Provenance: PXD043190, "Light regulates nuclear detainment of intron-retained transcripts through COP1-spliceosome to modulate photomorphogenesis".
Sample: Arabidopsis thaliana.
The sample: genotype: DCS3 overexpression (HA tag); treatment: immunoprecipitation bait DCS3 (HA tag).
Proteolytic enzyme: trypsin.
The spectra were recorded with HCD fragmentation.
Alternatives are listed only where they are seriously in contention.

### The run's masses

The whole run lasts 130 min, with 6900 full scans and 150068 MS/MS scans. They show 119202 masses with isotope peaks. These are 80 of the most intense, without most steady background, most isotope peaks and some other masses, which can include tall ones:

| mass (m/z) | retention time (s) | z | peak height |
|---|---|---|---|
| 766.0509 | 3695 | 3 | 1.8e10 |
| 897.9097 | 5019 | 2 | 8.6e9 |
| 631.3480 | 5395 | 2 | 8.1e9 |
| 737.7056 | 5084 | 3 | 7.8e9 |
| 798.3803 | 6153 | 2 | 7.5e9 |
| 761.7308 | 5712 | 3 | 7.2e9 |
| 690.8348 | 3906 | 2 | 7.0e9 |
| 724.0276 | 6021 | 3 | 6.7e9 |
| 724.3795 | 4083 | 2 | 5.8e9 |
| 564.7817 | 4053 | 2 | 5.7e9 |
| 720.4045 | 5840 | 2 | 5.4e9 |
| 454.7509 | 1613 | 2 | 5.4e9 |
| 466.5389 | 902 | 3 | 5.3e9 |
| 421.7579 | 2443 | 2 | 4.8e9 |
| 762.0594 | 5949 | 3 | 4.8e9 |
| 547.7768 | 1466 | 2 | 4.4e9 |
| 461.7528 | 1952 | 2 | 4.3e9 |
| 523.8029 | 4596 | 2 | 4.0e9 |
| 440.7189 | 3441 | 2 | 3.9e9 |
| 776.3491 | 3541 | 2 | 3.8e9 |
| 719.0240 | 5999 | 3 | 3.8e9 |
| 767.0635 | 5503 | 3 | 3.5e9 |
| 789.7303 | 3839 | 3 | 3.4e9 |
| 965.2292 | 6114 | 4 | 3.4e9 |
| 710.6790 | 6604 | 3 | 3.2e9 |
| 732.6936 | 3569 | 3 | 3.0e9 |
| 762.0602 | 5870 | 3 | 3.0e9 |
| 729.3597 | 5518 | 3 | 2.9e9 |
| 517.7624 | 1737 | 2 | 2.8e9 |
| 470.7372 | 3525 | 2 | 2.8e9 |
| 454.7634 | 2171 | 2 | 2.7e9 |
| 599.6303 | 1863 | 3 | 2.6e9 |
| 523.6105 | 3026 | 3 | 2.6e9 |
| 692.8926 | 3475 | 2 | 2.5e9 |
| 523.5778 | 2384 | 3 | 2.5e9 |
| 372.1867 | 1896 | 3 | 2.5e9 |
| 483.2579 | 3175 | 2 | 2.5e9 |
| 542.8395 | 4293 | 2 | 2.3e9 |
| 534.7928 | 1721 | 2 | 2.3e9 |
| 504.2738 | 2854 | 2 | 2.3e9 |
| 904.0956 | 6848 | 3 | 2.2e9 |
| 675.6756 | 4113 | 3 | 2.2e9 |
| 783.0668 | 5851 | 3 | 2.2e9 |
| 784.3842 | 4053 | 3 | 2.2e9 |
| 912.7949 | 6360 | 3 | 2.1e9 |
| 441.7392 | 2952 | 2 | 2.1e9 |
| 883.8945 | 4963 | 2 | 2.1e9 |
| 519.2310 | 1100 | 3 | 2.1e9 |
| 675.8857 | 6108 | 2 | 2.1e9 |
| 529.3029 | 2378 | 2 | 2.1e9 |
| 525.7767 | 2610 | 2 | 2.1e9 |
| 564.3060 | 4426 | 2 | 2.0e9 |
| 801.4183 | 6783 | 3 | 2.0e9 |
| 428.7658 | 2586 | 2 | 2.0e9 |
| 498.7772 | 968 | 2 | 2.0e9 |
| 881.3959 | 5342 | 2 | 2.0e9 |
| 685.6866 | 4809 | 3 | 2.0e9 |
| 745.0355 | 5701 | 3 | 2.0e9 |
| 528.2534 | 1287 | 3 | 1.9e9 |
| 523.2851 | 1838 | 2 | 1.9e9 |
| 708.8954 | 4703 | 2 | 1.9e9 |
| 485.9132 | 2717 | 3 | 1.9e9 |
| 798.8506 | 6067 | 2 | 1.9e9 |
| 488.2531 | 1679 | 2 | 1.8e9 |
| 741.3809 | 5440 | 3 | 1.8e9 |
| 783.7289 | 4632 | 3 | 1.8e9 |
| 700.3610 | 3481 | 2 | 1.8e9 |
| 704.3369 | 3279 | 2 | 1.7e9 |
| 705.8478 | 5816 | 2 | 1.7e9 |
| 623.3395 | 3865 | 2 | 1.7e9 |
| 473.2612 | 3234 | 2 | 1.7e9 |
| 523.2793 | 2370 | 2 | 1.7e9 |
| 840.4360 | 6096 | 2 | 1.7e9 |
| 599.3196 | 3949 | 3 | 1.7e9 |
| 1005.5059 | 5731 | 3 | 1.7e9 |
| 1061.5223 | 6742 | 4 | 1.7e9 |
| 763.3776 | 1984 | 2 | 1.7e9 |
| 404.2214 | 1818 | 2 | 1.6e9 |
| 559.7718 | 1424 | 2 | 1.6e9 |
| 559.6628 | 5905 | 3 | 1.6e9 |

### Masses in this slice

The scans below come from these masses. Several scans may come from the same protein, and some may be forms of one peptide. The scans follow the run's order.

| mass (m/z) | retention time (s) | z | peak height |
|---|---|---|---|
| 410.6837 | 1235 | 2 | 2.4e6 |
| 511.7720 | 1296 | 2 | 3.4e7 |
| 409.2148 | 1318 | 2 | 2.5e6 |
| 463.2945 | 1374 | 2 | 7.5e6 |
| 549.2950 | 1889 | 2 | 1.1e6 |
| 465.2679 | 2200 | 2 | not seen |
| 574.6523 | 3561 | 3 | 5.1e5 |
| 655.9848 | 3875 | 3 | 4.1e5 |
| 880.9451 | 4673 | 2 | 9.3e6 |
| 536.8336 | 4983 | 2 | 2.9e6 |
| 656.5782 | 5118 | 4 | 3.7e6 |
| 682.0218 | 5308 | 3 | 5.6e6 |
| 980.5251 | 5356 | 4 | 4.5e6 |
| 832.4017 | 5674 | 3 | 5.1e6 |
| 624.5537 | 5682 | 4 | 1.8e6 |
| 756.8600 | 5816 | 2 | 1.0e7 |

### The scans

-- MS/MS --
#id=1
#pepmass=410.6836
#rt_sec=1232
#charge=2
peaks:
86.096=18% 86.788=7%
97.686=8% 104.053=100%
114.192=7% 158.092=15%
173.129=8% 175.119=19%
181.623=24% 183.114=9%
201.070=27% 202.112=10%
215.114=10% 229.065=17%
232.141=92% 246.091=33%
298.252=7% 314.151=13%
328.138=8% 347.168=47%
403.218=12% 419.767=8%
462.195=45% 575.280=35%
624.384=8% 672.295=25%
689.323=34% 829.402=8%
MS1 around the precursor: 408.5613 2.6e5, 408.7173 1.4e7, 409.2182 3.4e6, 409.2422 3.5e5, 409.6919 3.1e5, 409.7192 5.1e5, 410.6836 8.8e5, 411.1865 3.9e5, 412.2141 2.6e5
Marked peaks:
ion	m/z
y1 +R	175.119
y2 +G	232.141
y3 +D	347.168
y4 +D	462.195
y5 +I	575.280
y6 +N	689.323
b2 +MN	246.091
y1-NH3	158.092
y2-NH3	215.114
y6-NH3	672.295
b2-NH3	229.065
imm L/I	86.096
imm M	104.053
Matches:
* MNIDDGR | 0.99
Source protein: UDP-glucuronic acid decarboxylase 3 (UXS3, Q9FIE8) (or a close relative)

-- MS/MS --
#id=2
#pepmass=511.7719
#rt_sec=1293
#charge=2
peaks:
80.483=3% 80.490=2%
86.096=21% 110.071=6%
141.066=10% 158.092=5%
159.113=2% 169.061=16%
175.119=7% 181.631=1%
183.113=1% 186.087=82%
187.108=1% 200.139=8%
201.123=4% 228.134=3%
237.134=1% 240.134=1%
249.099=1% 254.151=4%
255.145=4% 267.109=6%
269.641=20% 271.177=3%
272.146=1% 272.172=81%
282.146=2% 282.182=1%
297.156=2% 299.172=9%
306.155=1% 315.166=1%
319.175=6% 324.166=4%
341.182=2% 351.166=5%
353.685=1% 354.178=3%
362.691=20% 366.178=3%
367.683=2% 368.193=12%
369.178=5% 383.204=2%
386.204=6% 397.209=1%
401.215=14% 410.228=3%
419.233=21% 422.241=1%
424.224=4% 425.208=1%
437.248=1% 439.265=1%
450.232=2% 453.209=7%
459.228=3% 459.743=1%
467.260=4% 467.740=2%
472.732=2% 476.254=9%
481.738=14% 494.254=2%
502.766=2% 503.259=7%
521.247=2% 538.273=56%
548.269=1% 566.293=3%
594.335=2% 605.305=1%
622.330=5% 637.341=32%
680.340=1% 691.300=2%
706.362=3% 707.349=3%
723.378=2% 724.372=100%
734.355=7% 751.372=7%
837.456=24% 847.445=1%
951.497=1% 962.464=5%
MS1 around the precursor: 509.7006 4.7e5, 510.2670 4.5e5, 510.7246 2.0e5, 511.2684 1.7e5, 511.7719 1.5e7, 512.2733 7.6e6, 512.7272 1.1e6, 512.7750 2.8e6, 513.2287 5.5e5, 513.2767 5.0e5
Marked peaks:
ion	m/z
y1 +R	175.119
y2 +P	272.172
y3 +E	401.215
y4 +H	538.273
y4^2+	269.641
y5 +V	637.341
y5^2+	319.175
b2 +KA	200.139
b3 +A	271.177
b4 +D	386.204
b6 +VH	622.330
b7 +E	751.372
y1-NH3	158.092
y2-NH3	255.145
y3-H2O	383.204
y4-NH3	521.247
b2-NH3	183.113
b3-NH3	254.151
b4-H2O	368.193
b4-NH3	369.178
b5-H2O	467.260
b6-NH3	605.305
a6	594.335
a7	723.378
precursor-H2O^2+	502.766
precursor-NH3^2+	503.259
int(VH)	237.134
int(HE-H2O)	249.099
int(HE)	267.109
int(VHE)	366.178
imm H	110.071
Matches:
* KAADVHEPR | 0.85
* AKADVHEPR | 0.10
These differ by one swap of neighbours.
Source protein: Protein PHOTOPERIODIC CONTROL OF HYPOCOTYL 1-LIKE (PCHL, O65680)

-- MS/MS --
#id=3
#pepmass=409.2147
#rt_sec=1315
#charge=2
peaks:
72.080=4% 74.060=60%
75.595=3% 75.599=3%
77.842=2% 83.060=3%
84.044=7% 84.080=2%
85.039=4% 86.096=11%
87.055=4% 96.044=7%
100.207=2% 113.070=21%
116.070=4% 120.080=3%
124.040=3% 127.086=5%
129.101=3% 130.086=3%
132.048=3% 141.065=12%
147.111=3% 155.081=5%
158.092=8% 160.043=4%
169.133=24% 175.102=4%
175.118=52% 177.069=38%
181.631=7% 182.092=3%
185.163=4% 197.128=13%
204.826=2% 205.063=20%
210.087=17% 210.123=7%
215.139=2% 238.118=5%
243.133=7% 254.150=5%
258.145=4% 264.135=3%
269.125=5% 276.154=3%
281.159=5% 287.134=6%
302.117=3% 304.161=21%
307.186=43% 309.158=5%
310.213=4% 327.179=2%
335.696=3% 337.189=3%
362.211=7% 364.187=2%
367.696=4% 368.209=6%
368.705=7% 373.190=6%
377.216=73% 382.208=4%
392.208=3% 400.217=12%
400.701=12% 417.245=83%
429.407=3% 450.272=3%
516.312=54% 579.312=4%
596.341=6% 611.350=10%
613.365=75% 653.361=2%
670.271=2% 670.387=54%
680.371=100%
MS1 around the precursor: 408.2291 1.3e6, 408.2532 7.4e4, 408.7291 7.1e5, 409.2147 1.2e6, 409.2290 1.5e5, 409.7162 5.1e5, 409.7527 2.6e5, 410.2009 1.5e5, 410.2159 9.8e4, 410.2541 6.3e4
Marked peaks:
ion	m/z
y1 +R	175.118
y2 +E	304.161
y3 +L	417.245
y4 +V	516.312
y5 +P	613.365
y5^2+	307.186
y6 +G	670.387
y6^2+	335.696
b2 +M[+15.9949]G	205.063
b3 +P	302.117
y1-NH3	158.092
y2-NH3	287.134
y5-NH3	596.341
y6-NH3	653.361
b2-CH4SO	141.065
b3-CH4SO	238.118
b4-CH4SO	337.189
b5-CH4SO	450.272
b6-CH4SO	579.312
a2	177.069
precursor-CH4SO^2+	377.216
precursor-NH3^2+	400.701
int(GP-CO)	127.086
int(GP)	155.081
int(PV-CO)	169.133
int(PV)	197.128
int(LE-CO)	215.139
int(LE)	243.133
int(GPV)	254.150
int(PVL)	310.213
imm V	72.080
imm E-H2O	84.044
imm L/I	86.096
Matches:
* M[+15.9949]GPVLER | 0.99
Source protein: PsbP domain-containing protein 5, chloroplastic (PPD5, P82715)

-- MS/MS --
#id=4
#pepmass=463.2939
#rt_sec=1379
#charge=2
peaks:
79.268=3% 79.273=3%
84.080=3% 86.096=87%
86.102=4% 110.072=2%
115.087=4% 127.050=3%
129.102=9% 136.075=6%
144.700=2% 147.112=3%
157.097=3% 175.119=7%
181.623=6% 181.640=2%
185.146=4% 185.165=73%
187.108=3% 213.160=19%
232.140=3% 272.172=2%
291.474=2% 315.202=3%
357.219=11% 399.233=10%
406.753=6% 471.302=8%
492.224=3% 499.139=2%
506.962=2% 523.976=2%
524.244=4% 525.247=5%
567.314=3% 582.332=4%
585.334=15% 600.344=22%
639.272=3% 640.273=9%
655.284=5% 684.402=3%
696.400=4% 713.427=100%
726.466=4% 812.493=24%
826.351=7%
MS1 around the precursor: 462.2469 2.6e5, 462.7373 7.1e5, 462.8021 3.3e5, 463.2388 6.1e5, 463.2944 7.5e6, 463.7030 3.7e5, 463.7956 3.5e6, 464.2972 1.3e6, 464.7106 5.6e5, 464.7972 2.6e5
Marked peaks:
ion	m/z
y1 +R	175.119
y2 +P	272.172
y4 +AK	471.302
y5 +E	600.344
y6 +I	713.427
y6^2+	357.219
y7 +V	812.493
y7^2+	406.753
b2 +IV	213.160
y5-H2O	582.332
y6-NH3	696.400
a2	185.165
imm K-NH3	84.080
imm L/I	86.096
Matches:
* IVIEAKPR | 0.90
Source protein: NAC domain-containing protein 86 (NAC086, Q9FFI5) (or a close relative)

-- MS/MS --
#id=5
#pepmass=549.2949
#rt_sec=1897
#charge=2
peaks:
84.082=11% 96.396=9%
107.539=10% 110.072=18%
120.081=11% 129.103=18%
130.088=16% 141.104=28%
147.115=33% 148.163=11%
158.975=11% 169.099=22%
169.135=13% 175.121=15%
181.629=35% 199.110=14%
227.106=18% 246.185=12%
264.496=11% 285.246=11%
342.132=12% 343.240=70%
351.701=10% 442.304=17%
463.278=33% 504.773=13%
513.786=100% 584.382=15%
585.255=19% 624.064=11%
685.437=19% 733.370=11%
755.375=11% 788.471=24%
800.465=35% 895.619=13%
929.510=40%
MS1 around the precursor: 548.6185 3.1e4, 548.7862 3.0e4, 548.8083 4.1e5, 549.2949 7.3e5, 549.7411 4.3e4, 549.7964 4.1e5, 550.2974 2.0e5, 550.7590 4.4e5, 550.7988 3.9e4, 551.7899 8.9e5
Marked peaks:
ion	m/z
y1 +K	147.115
y2 +V	246.185
y3 +P	343.240
y6 +AAV	584.382
y7 +T	685.437
y8 +D	800.465
y9 +E	929.510
y10^2+ +P	513.786
b2 +AP	169.099
b6	585.255
b8 +AV	755.375
y1-H2O	129.103
y1-NH3	130.088
a2	141.104
int(PE-CO)	199.110
int(PE)	227.106
imm K-NH3	84.082
Matches:
* APEDTAAVPVK | 0.99
Source protein: BAG-associated GRAM protein 1 (BAGP1, Q8W4D4)

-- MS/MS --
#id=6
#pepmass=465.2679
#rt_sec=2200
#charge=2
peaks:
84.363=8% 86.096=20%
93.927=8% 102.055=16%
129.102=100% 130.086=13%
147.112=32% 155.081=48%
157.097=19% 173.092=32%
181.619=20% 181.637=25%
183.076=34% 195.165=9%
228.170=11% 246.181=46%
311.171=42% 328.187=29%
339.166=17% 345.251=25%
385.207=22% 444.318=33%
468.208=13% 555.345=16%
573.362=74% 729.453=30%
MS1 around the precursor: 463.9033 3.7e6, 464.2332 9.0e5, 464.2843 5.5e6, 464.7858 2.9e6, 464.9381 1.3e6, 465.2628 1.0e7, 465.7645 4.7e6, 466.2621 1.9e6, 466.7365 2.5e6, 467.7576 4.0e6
Marked peaks:
ion	m/z
y1 +K	147.112
y2 +V	246.181
y3 +V	345.251
y4 +V	444.318
y5 +E	573.362
y7 +GV	729.453
y1-H2O	129.102
y1-NH3	130.086
y2-H2O	228.170
y5-H2O	555.345
b2-H2O	183.076
b4-H2O	339.166
b5-H2O	468.208
a1	102.055
a2	173.092
int(GV)	157.097
int(VEV)	328.187
int(GVEV)	385.207
Matches:
* EAGVEVVVK | 0.99
Source protein: Protein ACTIVITY OF BC1 COMPLEX KINASE 8, chloroplastic (ABC1K8, Q93Y08)

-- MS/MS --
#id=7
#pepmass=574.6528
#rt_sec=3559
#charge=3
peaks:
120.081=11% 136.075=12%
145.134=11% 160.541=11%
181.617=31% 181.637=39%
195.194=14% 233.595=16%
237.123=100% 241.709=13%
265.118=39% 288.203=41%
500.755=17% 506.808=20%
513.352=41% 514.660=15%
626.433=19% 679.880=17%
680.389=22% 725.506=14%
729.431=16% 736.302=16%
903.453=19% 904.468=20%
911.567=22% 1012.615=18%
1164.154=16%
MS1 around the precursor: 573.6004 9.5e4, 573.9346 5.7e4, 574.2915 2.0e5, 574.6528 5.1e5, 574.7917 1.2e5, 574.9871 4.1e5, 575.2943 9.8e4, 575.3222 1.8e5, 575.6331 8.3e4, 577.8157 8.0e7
Marked peaks:
ion	m/z
y4	513.352
y5 +L	626.433
y6 +V	725.506
y8 +GE	911.567
y9 +T	1012.615
y9^2+	506.808
y13^2+	679.880
y14^2+ +V	729.431
b2 +TY	265.118
a2	237.123
imm Y	136.075
Matches:
* TYVSATSTGEVLPIKR | 0.90
Source protein: Photosystem I reaction center subunit VI-1, chloroplastic (PSAH1, Q9SUI7)

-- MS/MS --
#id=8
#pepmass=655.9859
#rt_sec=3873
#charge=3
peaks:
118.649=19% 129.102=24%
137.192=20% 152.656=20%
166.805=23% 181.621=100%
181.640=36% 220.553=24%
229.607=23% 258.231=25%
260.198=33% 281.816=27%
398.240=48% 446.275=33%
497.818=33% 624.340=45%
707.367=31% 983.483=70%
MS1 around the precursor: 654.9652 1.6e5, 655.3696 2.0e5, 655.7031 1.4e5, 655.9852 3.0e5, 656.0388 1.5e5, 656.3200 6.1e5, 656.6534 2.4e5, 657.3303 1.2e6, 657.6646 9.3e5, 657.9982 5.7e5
Marked peaks:
ion	m/z
y2 +LK	260.198
y3 +W	446.275
b4	398.240
b6 +PE	624.340
b9 +TEE	983.483
y1-H2O	129.102
b7-H2O	707.367
Matches:
* KPATPETEESDSTFWLK | 0.90
Source protein: DNA polymerase alpha catalytic subunit (POLA, Q9FHA3)

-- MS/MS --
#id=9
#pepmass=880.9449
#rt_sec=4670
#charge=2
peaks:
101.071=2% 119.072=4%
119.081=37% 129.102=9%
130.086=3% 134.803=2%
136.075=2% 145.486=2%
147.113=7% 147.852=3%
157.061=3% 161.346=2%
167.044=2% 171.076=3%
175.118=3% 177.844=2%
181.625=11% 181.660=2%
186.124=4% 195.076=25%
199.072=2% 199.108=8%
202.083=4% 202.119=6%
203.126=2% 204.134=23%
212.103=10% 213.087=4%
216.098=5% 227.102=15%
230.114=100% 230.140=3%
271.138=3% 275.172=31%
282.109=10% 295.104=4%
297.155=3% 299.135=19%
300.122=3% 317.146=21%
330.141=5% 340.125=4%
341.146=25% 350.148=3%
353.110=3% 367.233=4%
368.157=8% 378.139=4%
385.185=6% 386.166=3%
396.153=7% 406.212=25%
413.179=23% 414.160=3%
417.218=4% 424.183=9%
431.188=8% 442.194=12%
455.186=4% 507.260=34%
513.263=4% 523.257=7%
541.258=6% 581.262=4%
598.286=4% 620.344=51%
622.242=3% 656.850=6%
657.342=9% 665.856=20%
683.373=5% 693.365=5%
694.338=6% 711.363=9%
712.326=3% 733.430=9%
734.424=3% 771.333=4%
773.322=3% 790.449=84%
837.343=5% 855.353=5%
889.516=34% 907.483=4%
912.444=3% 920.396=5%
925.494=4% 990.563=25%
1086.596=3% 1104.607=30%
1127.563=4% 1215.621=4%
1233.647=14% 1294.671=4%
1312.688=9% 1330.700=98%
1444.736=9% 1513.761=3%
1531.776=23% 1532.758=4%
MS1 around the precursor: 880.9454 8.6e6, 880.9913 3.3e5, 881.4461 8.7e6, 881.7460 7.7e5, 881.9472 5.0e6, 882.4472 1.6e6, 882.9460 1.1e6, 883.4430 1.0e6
Marked peaks:
ion	m/z
y1 +K	147.113
y2 +G	204.134
y3 +A	275.172
y4 +M	406.212
y5 +T	507.260
y6 +L	620.344
y7 +I	733.430
y8 +G	790.449
y9 +V	889.516
y10 +T	990.563
y11 +N	1104.607
y12 +E	1233.647
y13 +P	1330.700
y13^2+	665.856
y14 +N	1444.736
y15 +S	1531.776
b2 +TQ	230.114
b3 +S	317.146
b4 +N	431.188
b7 +PEN	771.333
y1-H2O	129.102
y1-NH3	130.086
y2-H2O	186.124
y11-H2O	1086.596
y13-H2O	1312.688
y13-H2O^2+	656.850
y13-NH3^2+	657.342
y15-H2O	1513.761
b2-H2O	212.103
b2-NH3	213.087
b3-H2O	299.135
b3-NH3	300.122
b4-H2O	413.179
b4-NH3	414.160
b8-NH3	855.353
a2	202.119
int(PE-CO)	199.108
int(SN)	202.083
int(QS)	216.098
int(PE)	227.102
int(QSN)	330.141
int(NPE)	341.146
int(LTMA)	417.218
int(PENT)	442.194
int(NPEN)	455.186
int(PENTV)	541.258
int(PENTVG)	598.286
imm Q	101.071
Matches:
* TQSNPENTVGILTMAGK | 0.99
Source protein: 26S proteasome non-ATPase regulatory subunit 4 homolog (RPN10, P55034)

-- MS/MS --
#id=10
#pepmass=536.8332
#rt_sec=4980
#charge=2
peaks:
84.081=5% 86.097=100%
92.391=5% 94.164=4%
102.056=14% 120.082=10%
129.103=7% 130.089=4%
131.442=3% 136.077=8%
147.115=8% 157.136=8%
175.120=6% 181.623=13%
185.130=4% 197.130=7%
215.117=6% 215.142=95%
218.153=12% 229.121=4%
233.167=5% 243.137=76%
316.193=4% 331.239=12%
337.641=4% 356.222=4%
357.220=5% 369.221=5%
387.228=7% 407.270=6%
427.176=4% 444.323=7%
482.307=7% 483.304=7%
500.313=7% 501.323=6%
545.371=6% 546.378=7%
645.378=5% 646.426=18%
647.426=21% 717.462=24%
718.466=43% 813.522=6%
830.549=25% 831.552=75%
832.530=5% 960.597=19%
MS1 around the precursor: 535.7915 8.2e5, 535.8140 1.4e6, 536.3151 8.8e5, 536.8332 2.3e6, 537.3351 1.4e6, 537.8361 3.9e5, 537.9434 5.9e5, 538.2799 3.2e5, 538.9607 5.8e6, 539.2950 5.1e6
Marked peaks:
ion	m/z
y1 +K	147.115
y2 +A	218.153
y3 +L	331.239
y4 +L	444.323
y5 +T	545.371
y6 +T	646.426
y7 +A	717.462
y8 +L	830.549
b2 +LE	243.137
b3 +L	356.222
y1-H2O	129.103
y1-NH3	130.089
y8-NH3	813.522
y8-NH3^2+	407.270
a2	215.142
int(LA-CO)	157.136
int(LA)	185.130
int(TTL)	316.193
int(LATT)	387.228
imm K-NH3	84.081
imm L/I	86.097
imm E	102.056
Matches:
* LELATTLLAK | 0.99
Source protein: Phosphoglycerate kinase 2, chloroplastic (At1g56190, P50318)

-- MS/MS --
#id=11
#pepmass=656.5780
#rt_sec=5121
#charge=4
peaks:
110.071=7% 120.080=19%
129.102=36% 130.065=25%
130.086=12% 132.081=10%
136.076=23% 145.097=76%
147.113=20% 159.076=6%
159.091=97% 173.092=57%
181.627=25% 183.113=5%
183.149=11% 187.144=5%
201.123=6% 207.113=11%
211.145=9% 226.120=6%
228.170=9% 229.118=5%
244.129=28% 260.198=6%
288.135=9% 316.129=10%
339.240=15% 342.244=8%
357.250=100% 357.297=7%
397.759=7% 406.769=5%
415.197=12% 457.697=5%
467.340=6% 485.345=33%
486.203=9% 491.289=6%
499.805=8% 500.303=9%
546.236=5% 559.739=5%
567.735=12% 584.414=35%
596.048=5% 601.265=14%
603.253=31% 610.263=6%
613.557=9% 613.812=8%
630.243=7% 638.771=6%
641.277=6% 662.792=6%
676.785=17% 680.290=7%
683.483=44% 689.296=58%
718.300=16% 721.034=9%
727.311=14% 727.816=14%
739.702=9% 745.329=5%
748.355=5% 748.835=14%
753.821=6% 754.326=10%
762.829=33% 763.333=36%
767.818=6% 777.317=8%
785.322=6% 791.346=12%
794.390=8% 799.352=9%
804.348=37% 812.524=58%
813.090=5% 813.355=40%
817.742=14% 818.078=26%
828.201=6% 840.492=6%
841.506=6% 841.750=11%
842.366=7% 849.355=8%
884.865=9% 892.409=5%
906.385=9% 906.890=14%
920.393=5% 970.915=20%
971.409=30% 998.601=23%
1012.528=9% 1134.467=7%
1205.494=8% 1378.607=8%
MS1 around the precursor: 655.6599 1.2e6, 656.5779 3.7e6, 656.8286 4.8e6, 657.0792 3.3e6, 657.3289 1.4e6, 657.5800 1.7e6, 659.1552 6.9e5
Marked peaks:
ion	m/z
y1 +K	147.113
y2 +L	260.198
y3 +P	357.250
y4 +K	485.345
y5 +V	584.414
y6 +V	683.483
y6^2+	342.244
y7 +E	812.524
y7^2+	406.769
y8 +W	998.601
y8^2+	499.805
y19^3+	739.702
y21^3+ +AY	817.742
y21^4+	613.557
b2 +TA	173.092
b3 +A	244.129
b13^2+	689.296
b14^2+ +F	762.829
b15^2+ +T	813.355
b16^2+ +W	906.385
b17^2+ +E	970.915
y1-H2O	129.102
y1-NH3	130.086
y3-H2O	339.240
y7-H2O^2+	397.759
y8-NH3^2+	491.289
b3-H2O	226.120
b13-H2O^2+	680.290
b14-H2O^2+	753.821
b15-H2O^2+	804.348
a2	145.097
int(PL-CO)	183.149
int(EV-CO)	201.123
int(PL)	211.145
int(VK)	228.170
int(EV)	229.118
int(TW)	288.135
int(WE)	316.129
int(WEV)	415.197
imm H	110.071
imm F	120.080
imm Y	136.076
imm W	159.091
y8^2+ 13C	500.303
y21^4+ 13C	613.812
b14-H2O^2+ 13C	754.326
b14^2+ 13C	763.333
y21^3+ 13C	818.078
b16^2+ 13C	906.890
b17^2+ 13C	971.409
Matches:
* TAAYGHFGRDDADFTWEVVKPLK | 0.99
Source protein: S-adenosylmethionine synthase 4 (METK4, Q9LUT2)

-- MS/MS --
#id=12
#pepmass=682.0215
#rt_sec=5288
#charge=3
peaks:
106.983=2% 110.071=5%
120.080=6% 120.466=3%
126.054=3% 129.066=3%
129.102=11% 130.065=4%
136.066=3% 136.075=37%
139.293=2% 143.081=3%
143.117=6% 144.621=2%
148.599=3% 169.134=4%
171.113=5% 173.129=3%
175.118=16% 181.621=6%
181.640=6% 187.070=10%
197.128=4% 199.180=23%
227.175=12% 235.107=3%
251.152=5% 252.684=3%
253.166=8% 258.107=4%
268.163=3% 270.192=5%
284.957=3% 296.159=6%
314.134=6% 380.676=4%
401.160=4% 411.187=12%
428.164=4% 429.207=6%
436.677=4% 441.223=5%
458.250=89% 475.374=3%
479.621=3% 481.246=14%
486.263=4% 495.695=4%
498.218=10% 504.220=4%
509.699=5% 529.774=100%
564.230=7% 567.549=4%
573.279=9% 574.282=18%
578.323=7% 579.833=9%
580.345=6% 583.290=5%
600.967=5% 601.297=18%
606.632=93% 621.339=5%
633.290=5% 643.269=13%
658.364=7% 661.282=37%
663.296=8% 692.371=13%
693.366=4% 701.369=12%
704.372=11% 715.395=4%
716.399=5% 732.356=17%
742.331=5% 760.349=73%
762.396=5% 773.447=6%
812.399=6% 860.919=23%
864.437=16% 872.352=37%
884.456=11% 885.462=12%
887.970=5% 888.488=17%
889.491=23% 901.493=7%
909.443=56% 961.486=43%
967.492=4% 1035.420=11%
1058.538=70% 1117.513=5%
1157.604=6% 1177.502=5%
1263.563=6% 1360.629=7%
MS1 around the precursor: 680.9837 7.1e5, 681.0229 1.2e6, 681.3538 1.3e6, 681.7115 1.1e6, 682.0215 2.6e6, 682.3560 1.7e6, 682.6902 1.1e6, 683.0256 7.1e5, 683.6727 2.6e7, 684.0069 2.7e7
Marked peaks:
ion	m/z
y1 +R	175.118
y3 +PW	458.250
y4 +D	573.279
y5 +K	701.369
y6 +Y	864.437
y7 +P	961.486
y7^2+	481.246
y8 +P	1058.538
y8^2+	529.774
y9 +V	1157.604
y13^2+	812.399
y14^2+ +P	860.919
y14^3+	574.282
y15^2+ +P	909.443
y15^3+	606.632
b2 +LL	227.175
y3-NH3	441.223
a2	199.180
int(VP-CO)	169.134
int(VP)	197.128
int(PPT)	296.159
int(PTD)	314.134
int(PPTD)	411.187
int(PPTDS)	498.218
int(PTDSY)	564.230
int(PPYKD)	601.297
int(PPTDSY)	661.282
int(PTDSYV)	663.296
imm Y	136.075
Matches:
* LLPPTDSYVPPYKDPWR | 0.99
Source protein: PsbP domain-containing protein 5, chloroplastic (PPD5, P82715)

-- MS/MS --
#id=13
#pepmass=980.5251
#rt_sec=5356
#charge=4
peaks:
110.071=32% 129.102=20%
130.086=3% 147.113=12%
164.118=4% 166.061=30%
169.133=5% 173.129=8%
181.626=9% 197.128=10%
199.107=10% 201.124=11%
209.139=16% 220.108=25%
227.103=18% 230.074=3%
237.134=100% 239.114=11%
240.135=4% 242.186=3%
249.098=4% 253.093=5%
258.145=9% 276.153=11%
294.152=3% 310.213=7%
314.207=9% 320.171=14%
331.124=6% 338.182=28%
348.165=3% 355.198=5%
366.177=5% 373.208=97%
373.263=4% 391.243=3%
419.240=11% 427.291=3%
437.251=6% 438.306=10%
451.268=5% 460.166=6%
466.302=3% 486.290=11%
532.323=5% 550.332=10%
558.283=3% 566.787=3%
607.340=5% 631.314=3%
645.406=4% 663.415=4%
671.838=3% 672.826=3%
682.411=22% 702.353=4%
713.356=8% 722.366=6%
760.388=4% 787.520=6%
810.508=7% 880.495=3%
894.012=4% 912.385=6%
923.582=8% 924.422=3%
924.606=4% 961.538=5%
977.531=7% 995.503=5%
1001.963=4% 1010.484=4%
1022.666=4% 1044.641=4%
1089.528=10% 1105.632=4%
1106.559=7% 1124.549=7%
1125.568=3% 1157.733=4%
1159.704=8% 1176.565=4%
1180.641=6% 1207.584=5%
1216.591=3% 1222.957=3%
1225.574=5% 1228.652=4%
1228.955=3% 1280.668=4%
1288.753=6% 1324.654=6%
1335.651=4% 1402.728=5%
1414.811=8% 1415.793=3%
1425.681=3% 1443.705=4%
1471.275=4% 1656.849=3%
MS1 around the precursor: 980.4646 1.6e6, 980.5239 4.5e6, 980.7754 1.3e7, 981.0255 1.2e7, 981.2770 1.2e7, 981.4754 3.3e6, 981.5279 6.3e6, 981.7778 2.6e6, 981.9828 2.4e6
Marked peaks:
ion	m/z
y1 +K	147.113
y2 +E	276.153
y3 +P	373.208
y4 +I	486.290
y6 +PV	682.411
y7 +K	810.508
y8 +I	923.582
y9 +V	1022.666
y10 +H	1159.704
y11 +E	1288.753
y16^2+	894.012
b2 +VH	237.134
b3 +T	338.182
b4 +V	437.251
b5 +L	550.332
b6 +I	663.415
b18^2+	1010.484
y1-H2O	129.102
y1-NH3	130.086
y2-H2O	258.145
y3-H2O	355.198
b3-H2O	320.171
b4-H2O	419.240
b5-H2O	532.323
b6-H2O	645.406
b9-H2O	961.538
b12-H2O^2+	671.838
b13-H2O	1443.705
b13-H2O^2+	722.366
b18-NH3^2+	1001.963
a2	209.139
int(PV-CO)	169.133
int(TV-CO)	173.129
int(PV)	197.128
int(PE-CO)	199.107
int(TV)	201.124
int(PE)	227.103
int(ND)	230.074
int(HT)	239.114
int(LK)	242.186
int(HD)	253.093
int(PVI)	310.213
int(TVL)	314.207
int(TND)	331.124
int(EHV-H2O)	348.165
int(EHV)	366.177
int(TVLI)	427.291
int(VIKP)	438.306
int(HTVL)	451.268
int(TNDE)	460.166
imm H	110.071
Matches:
* VHTVLISTQHDETVTNDEIAADLKEHVIKPVIPEK | 0.99
Source protein: S-adenosylmethionine synthase 4 (METK4, Q9LUT2)

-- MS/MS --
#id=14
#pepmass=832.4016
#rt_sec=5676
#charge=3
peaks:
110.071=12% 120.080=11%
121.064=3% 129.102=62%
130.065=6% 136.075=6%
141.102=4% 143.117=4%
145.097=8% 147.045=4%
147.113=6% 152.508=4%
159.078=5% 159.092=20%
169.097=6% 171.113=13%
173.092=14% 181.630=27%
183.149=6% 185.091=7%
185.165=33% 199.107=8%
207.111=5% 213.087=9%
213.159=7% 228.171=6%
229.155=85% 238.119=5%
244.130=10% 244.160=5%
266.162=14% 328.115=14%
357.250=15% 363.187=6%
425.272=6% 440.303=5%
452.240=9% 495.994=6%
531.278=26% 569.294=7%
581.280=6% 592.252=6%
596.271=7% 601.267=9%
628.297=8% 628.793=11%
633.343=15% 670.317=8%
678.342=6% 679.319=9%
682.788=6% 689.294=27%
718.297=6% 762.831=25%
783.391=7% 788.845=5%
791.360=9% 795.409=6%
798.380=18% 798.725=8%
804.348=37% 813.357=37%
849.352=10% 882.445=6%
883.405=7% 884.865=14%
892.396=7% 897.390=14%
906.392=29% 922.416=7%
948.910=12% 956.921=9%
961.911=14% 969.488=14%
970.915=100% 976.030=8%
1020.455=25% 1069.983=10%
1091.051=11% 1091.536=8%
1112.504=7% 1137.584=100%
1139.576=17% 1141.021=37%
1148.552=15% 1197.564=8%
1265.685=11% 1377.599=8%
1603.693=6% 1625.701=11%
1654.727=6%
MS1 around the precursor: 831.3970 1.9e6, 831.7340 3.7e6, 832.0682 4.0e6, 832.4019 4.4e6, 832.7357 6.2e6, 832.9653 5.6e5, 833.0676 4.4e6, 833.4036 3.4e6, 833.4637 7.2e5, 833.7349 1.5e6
Compared with scan 11, the neutral mass is about 128.10 Da lighter. Shared peaks include that scan's b2, b3, b13^2+, b14^2+, b15^2+, b16^2+ and b17^2+. Shifted by that mass: scan 11's y3 to 229.155 (y2 here), y4 to 357.250 (y3 here).
Marked peaks:
ion	m/z
y2 +PL	229.155
y3 +K	357.250
y21^2+	1197.564
y21^3+	798.725
b2 +TA	173.092
b3 +A	244.130
b6 +YGH	601.267
b11^2+	596.271
b13 +AD	1377.599
b13^2+	689.294
b14^2+ +F	762.831
b15 +T	1625.701
b15^2+	813.357
b16^2+ +W	906.392
b17^2+ +E	970.915
b18^2+ +V	1020.455
b19^2+ +V	1069.983
b15-H2O^2+	804.348
b16-H2O^2+	897.390
b17-H2O^2+	961.911
a2	145.097
int(VK)	228.171
imm H	110.071
imm F	120.080
imm Y	136.075
imm W	159.092
Matches:
* TAAYGHFGRDDADFTWEVVKPL | 0.99
Source protein: S-adenosylmethionine synthase 4 (METK4, Q9LUT2)

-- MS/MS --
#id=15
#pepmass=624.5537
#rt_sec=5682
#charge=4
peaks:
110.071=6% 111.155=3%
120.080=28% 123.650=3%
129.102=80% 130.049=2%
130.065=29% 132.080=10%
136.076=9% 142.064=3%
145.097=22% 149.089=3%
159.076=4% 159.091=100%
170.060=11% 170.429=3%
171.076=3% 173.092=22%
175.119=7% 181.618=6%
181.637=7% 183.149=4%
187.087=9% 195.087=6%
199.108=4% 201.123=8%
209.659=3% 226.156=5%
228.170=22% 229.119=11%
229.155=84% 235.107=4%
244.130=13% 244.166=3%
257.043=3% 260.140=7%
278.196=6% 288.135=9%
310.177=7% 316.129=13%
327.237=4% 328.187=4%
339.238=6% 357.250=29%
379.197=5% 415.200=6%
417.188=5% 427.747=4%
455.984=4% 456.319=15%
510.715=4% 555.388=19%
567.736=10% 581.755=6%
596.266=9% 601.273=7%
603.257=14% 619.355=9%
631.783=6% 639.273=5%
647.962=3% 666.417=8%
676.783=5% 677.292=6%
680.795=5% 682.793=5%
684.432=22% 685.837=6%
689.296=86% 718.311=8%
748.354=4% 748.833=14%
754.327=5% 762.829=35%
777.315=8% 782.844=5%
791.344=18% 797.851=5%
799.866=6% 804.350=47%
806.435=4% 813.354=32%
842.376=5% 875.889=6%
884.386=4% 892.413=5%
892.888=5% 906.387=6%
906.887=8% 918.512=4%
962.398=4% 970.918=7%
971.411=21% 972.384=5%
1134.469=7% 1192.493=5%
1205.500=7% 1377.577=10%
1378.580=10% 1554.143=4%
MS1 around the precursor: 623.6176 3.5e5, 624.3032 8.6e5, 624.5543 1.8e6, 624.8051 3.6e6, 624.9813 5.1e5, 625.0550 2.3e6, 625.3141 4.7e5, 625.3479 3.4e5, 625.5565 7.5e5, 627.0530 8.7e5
Same neutral mass as scan 14, in a different charge state and at about the same time. Recurring here: scan 14's b13, b13^2+, b14^2+, b15^2+, b16^2+, b17^2+, y2 and y3.
Marked peaks:
ion	m/z
y2 +PL	229.155
y3 +K	357.250
y4 +V	456.319
y5 +V	555.388
y5^2+	278.196
y6 +E	684.432
b2 +TA	173.092
b3 +A	244.130
b6 +YGH	601.273
b11^2+	596.266
b12^2+ +A	631.783
b13 +D	1377.577
b13^2+	689.296
b14^2+ +F	762.829
b15^2+ +T	813.354
b16^2+ +W	906.387
b17^2+ +E	970.918
y3-H2O	339.238
y6-H2O	666.417
b15-H2O^2+	804.350
b17-NH3^2+	962.398
a2	145.097
int(GH)	195.087
int(EV-CO)	201.123
int(KP)	226.156
int(VK)	228.170
int(EV)	229.119
int(AY)	235.107
int(TW-CO)	260.140
int(TW)	288.135
int(EVV-H2O)	310.177
int(WE)	316.129
int(VVK)	327.237
int(EVV)	328.187
int(WEV)	415.200
imm H	110.071
imm F	120.080
imm Y	136.076
imm W	159.091
b16^2+ 13C	906.887
b13 13C	1378.580
Matches:
* TAAYGHFGRDDADFTWEVVKPL | 0.99
Source protein: S-adenosylmethionine synthase 4 (METK4, Q9LUT2)

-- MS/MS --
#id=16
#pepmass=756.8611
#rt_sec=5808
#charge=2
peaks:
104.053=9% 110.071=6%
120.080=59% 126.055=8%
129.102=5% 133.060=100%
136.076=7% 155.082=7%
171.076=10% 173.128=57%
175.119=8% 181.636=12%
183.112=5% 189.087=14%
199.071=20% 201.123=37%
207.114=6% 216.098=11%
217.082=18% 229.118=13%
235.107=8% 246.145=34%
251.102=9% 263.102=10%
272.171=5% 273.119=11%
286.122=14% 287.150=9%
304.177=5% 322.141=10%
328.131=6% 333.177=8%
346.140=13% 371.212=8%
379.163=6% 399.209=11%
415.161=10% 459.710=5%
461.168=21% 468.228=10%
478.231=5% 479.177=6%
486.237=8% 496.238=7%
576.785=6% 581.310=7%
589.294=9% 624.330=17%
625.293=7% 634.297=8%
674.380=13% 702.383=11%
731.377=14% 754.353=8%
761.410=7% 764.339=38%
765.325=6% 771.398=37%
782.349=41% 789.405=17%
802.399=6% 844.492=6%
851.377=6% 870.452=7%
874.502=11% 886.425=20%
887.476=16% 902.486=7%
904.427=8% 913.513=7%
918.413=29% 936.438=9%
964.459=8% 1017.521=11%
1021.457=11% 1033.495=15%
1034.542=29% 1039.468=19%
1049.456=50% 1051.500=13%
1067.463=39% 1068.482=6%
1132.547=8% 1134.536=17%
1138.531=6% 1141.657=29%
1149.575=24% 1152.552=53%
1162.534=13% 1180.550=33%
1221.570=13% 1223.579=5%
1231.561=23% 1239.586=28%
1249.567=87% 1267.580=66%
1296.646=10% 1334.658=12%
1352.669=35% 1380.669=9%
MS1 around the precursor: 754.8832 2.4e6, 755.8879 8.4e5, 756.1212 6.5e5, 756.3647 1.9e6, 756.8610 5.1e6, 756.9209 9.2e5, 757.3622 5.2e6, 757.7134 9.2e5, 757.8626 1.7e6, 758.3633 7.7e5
Marked peaks:
ion	m/z
y1 +N	133.060
y2 +I	246.145
y3 +S	333.177
y7	731.377
y8 +R	887.476
y9 +F	1034.542
y10 +D	1149.575
y11 +F	1296.646
b2 +ES	217.082
b4 +FD	479.177
b6 +FR	782.349
b9 +PGM	1067.463
b10 +I	1180.550
b11 +S	1267.580
b11^2+	634.297
b12 +I	1380.669
y2-NH3	229.118
y8-NH3	870.452
y9-NH3	1017.521
y10-NH3	1132.547
b2-H2O	199.071
b3-H2O	346.140
b4-H2O	461.168
b6-H2O	764.339
b6-NH3	765.325
b8-H2O	918.413
b8-H2O^2+	459.710
b9-H2O	1049.456
b10-H2O	1162.534
b11-H2O	1249.567
b11-H2O^2+	625.293
a2	189.087
a6	754.353
a9	1039.468
a10	1152.552
a11	1239.586
a12	1352.669
int(PG)	155.082
int(IS-CO)	173.128
int(IS-H2O)	183.112
int(IS)	201.123
int(SF-CO)	207.114
int(SF)	235.107
int(FD)	263.102
int(PGM)	286.122
int(FR)	304.177
int(PGMI)	399.209
int(PGMIS)	486.237
imm M	104.053
imm F	120.080
Matches:
* ESFDFRPGMISIN | 0.99
Source protein: S-adenosylmethionine synthase 4 (METK4, Q9LUT2)

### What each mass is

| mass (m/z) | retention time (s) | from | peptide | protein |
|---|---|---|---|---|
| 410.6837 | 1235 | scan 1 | MNIDDGR | UXS3 (or a close relative) |
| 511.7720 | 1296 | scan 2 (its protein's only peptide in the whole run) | KAADVHEPR | PCHL (rests on one peptide) |
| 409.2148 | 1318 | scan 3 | M[+15.9949]GPVLER | PPD5 |
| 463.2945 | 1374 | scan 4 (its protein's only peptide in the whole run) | IVIEAKPR | NAC086 (or a close relative) (rests on one peptide) |
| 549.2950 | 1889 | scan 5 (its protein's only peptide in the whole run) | APEDTAAVPVK | BAGP1 (rests on one peptide) |
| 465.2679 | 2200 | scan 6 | EAGVEVVVK | ABC1K8 |
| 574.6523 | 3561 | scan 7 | TYVSATSTGEVLPIKR | PSAH1 |
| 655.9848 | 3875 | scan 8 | KPATPETEESDSTFWLK | POLA |
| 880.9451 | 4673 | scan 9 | TQSNPENTVGILTMAGK | RPN10 |
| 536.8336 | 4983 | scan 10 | LELATTLLAK | At1g56190 |
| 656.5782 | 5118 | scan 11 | TAAYGHFGRDDADFTWEVVKPLK | METK4 |
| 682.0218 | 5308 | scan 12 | LLPPTDSYVPPYKDPWR | PPD5 |
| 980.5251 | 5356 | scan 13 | VHTVLISTQHDETVTNDEIAADLKEHVIKPVIPEK | METK4 |
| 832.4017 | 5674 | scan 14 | TAAYGHFGRDDADFTWEVVKPL | METK4 |
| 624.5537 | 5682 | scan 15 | TAAYGHFGRDDADFTWEVVKPL | METK4 |
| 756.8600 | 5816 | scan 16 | ESFDFRPGMISIN | METK4 |

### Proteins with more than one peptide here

- Scans 3 and 12: 2 peptides of PsbP domain-containing protein 5, chloroplastic (PPD5, P82715). These scans cover residues 266-272 and 279-295 of its 297 residues.
- Scans 11, 13, 14, 15 and 16: 4 peptides of S-adenosylmethionine synthase 4 (METK4, Q9LUT2). These scans cover residues 188-222, 339-351 and 365-387 of its 393 residues.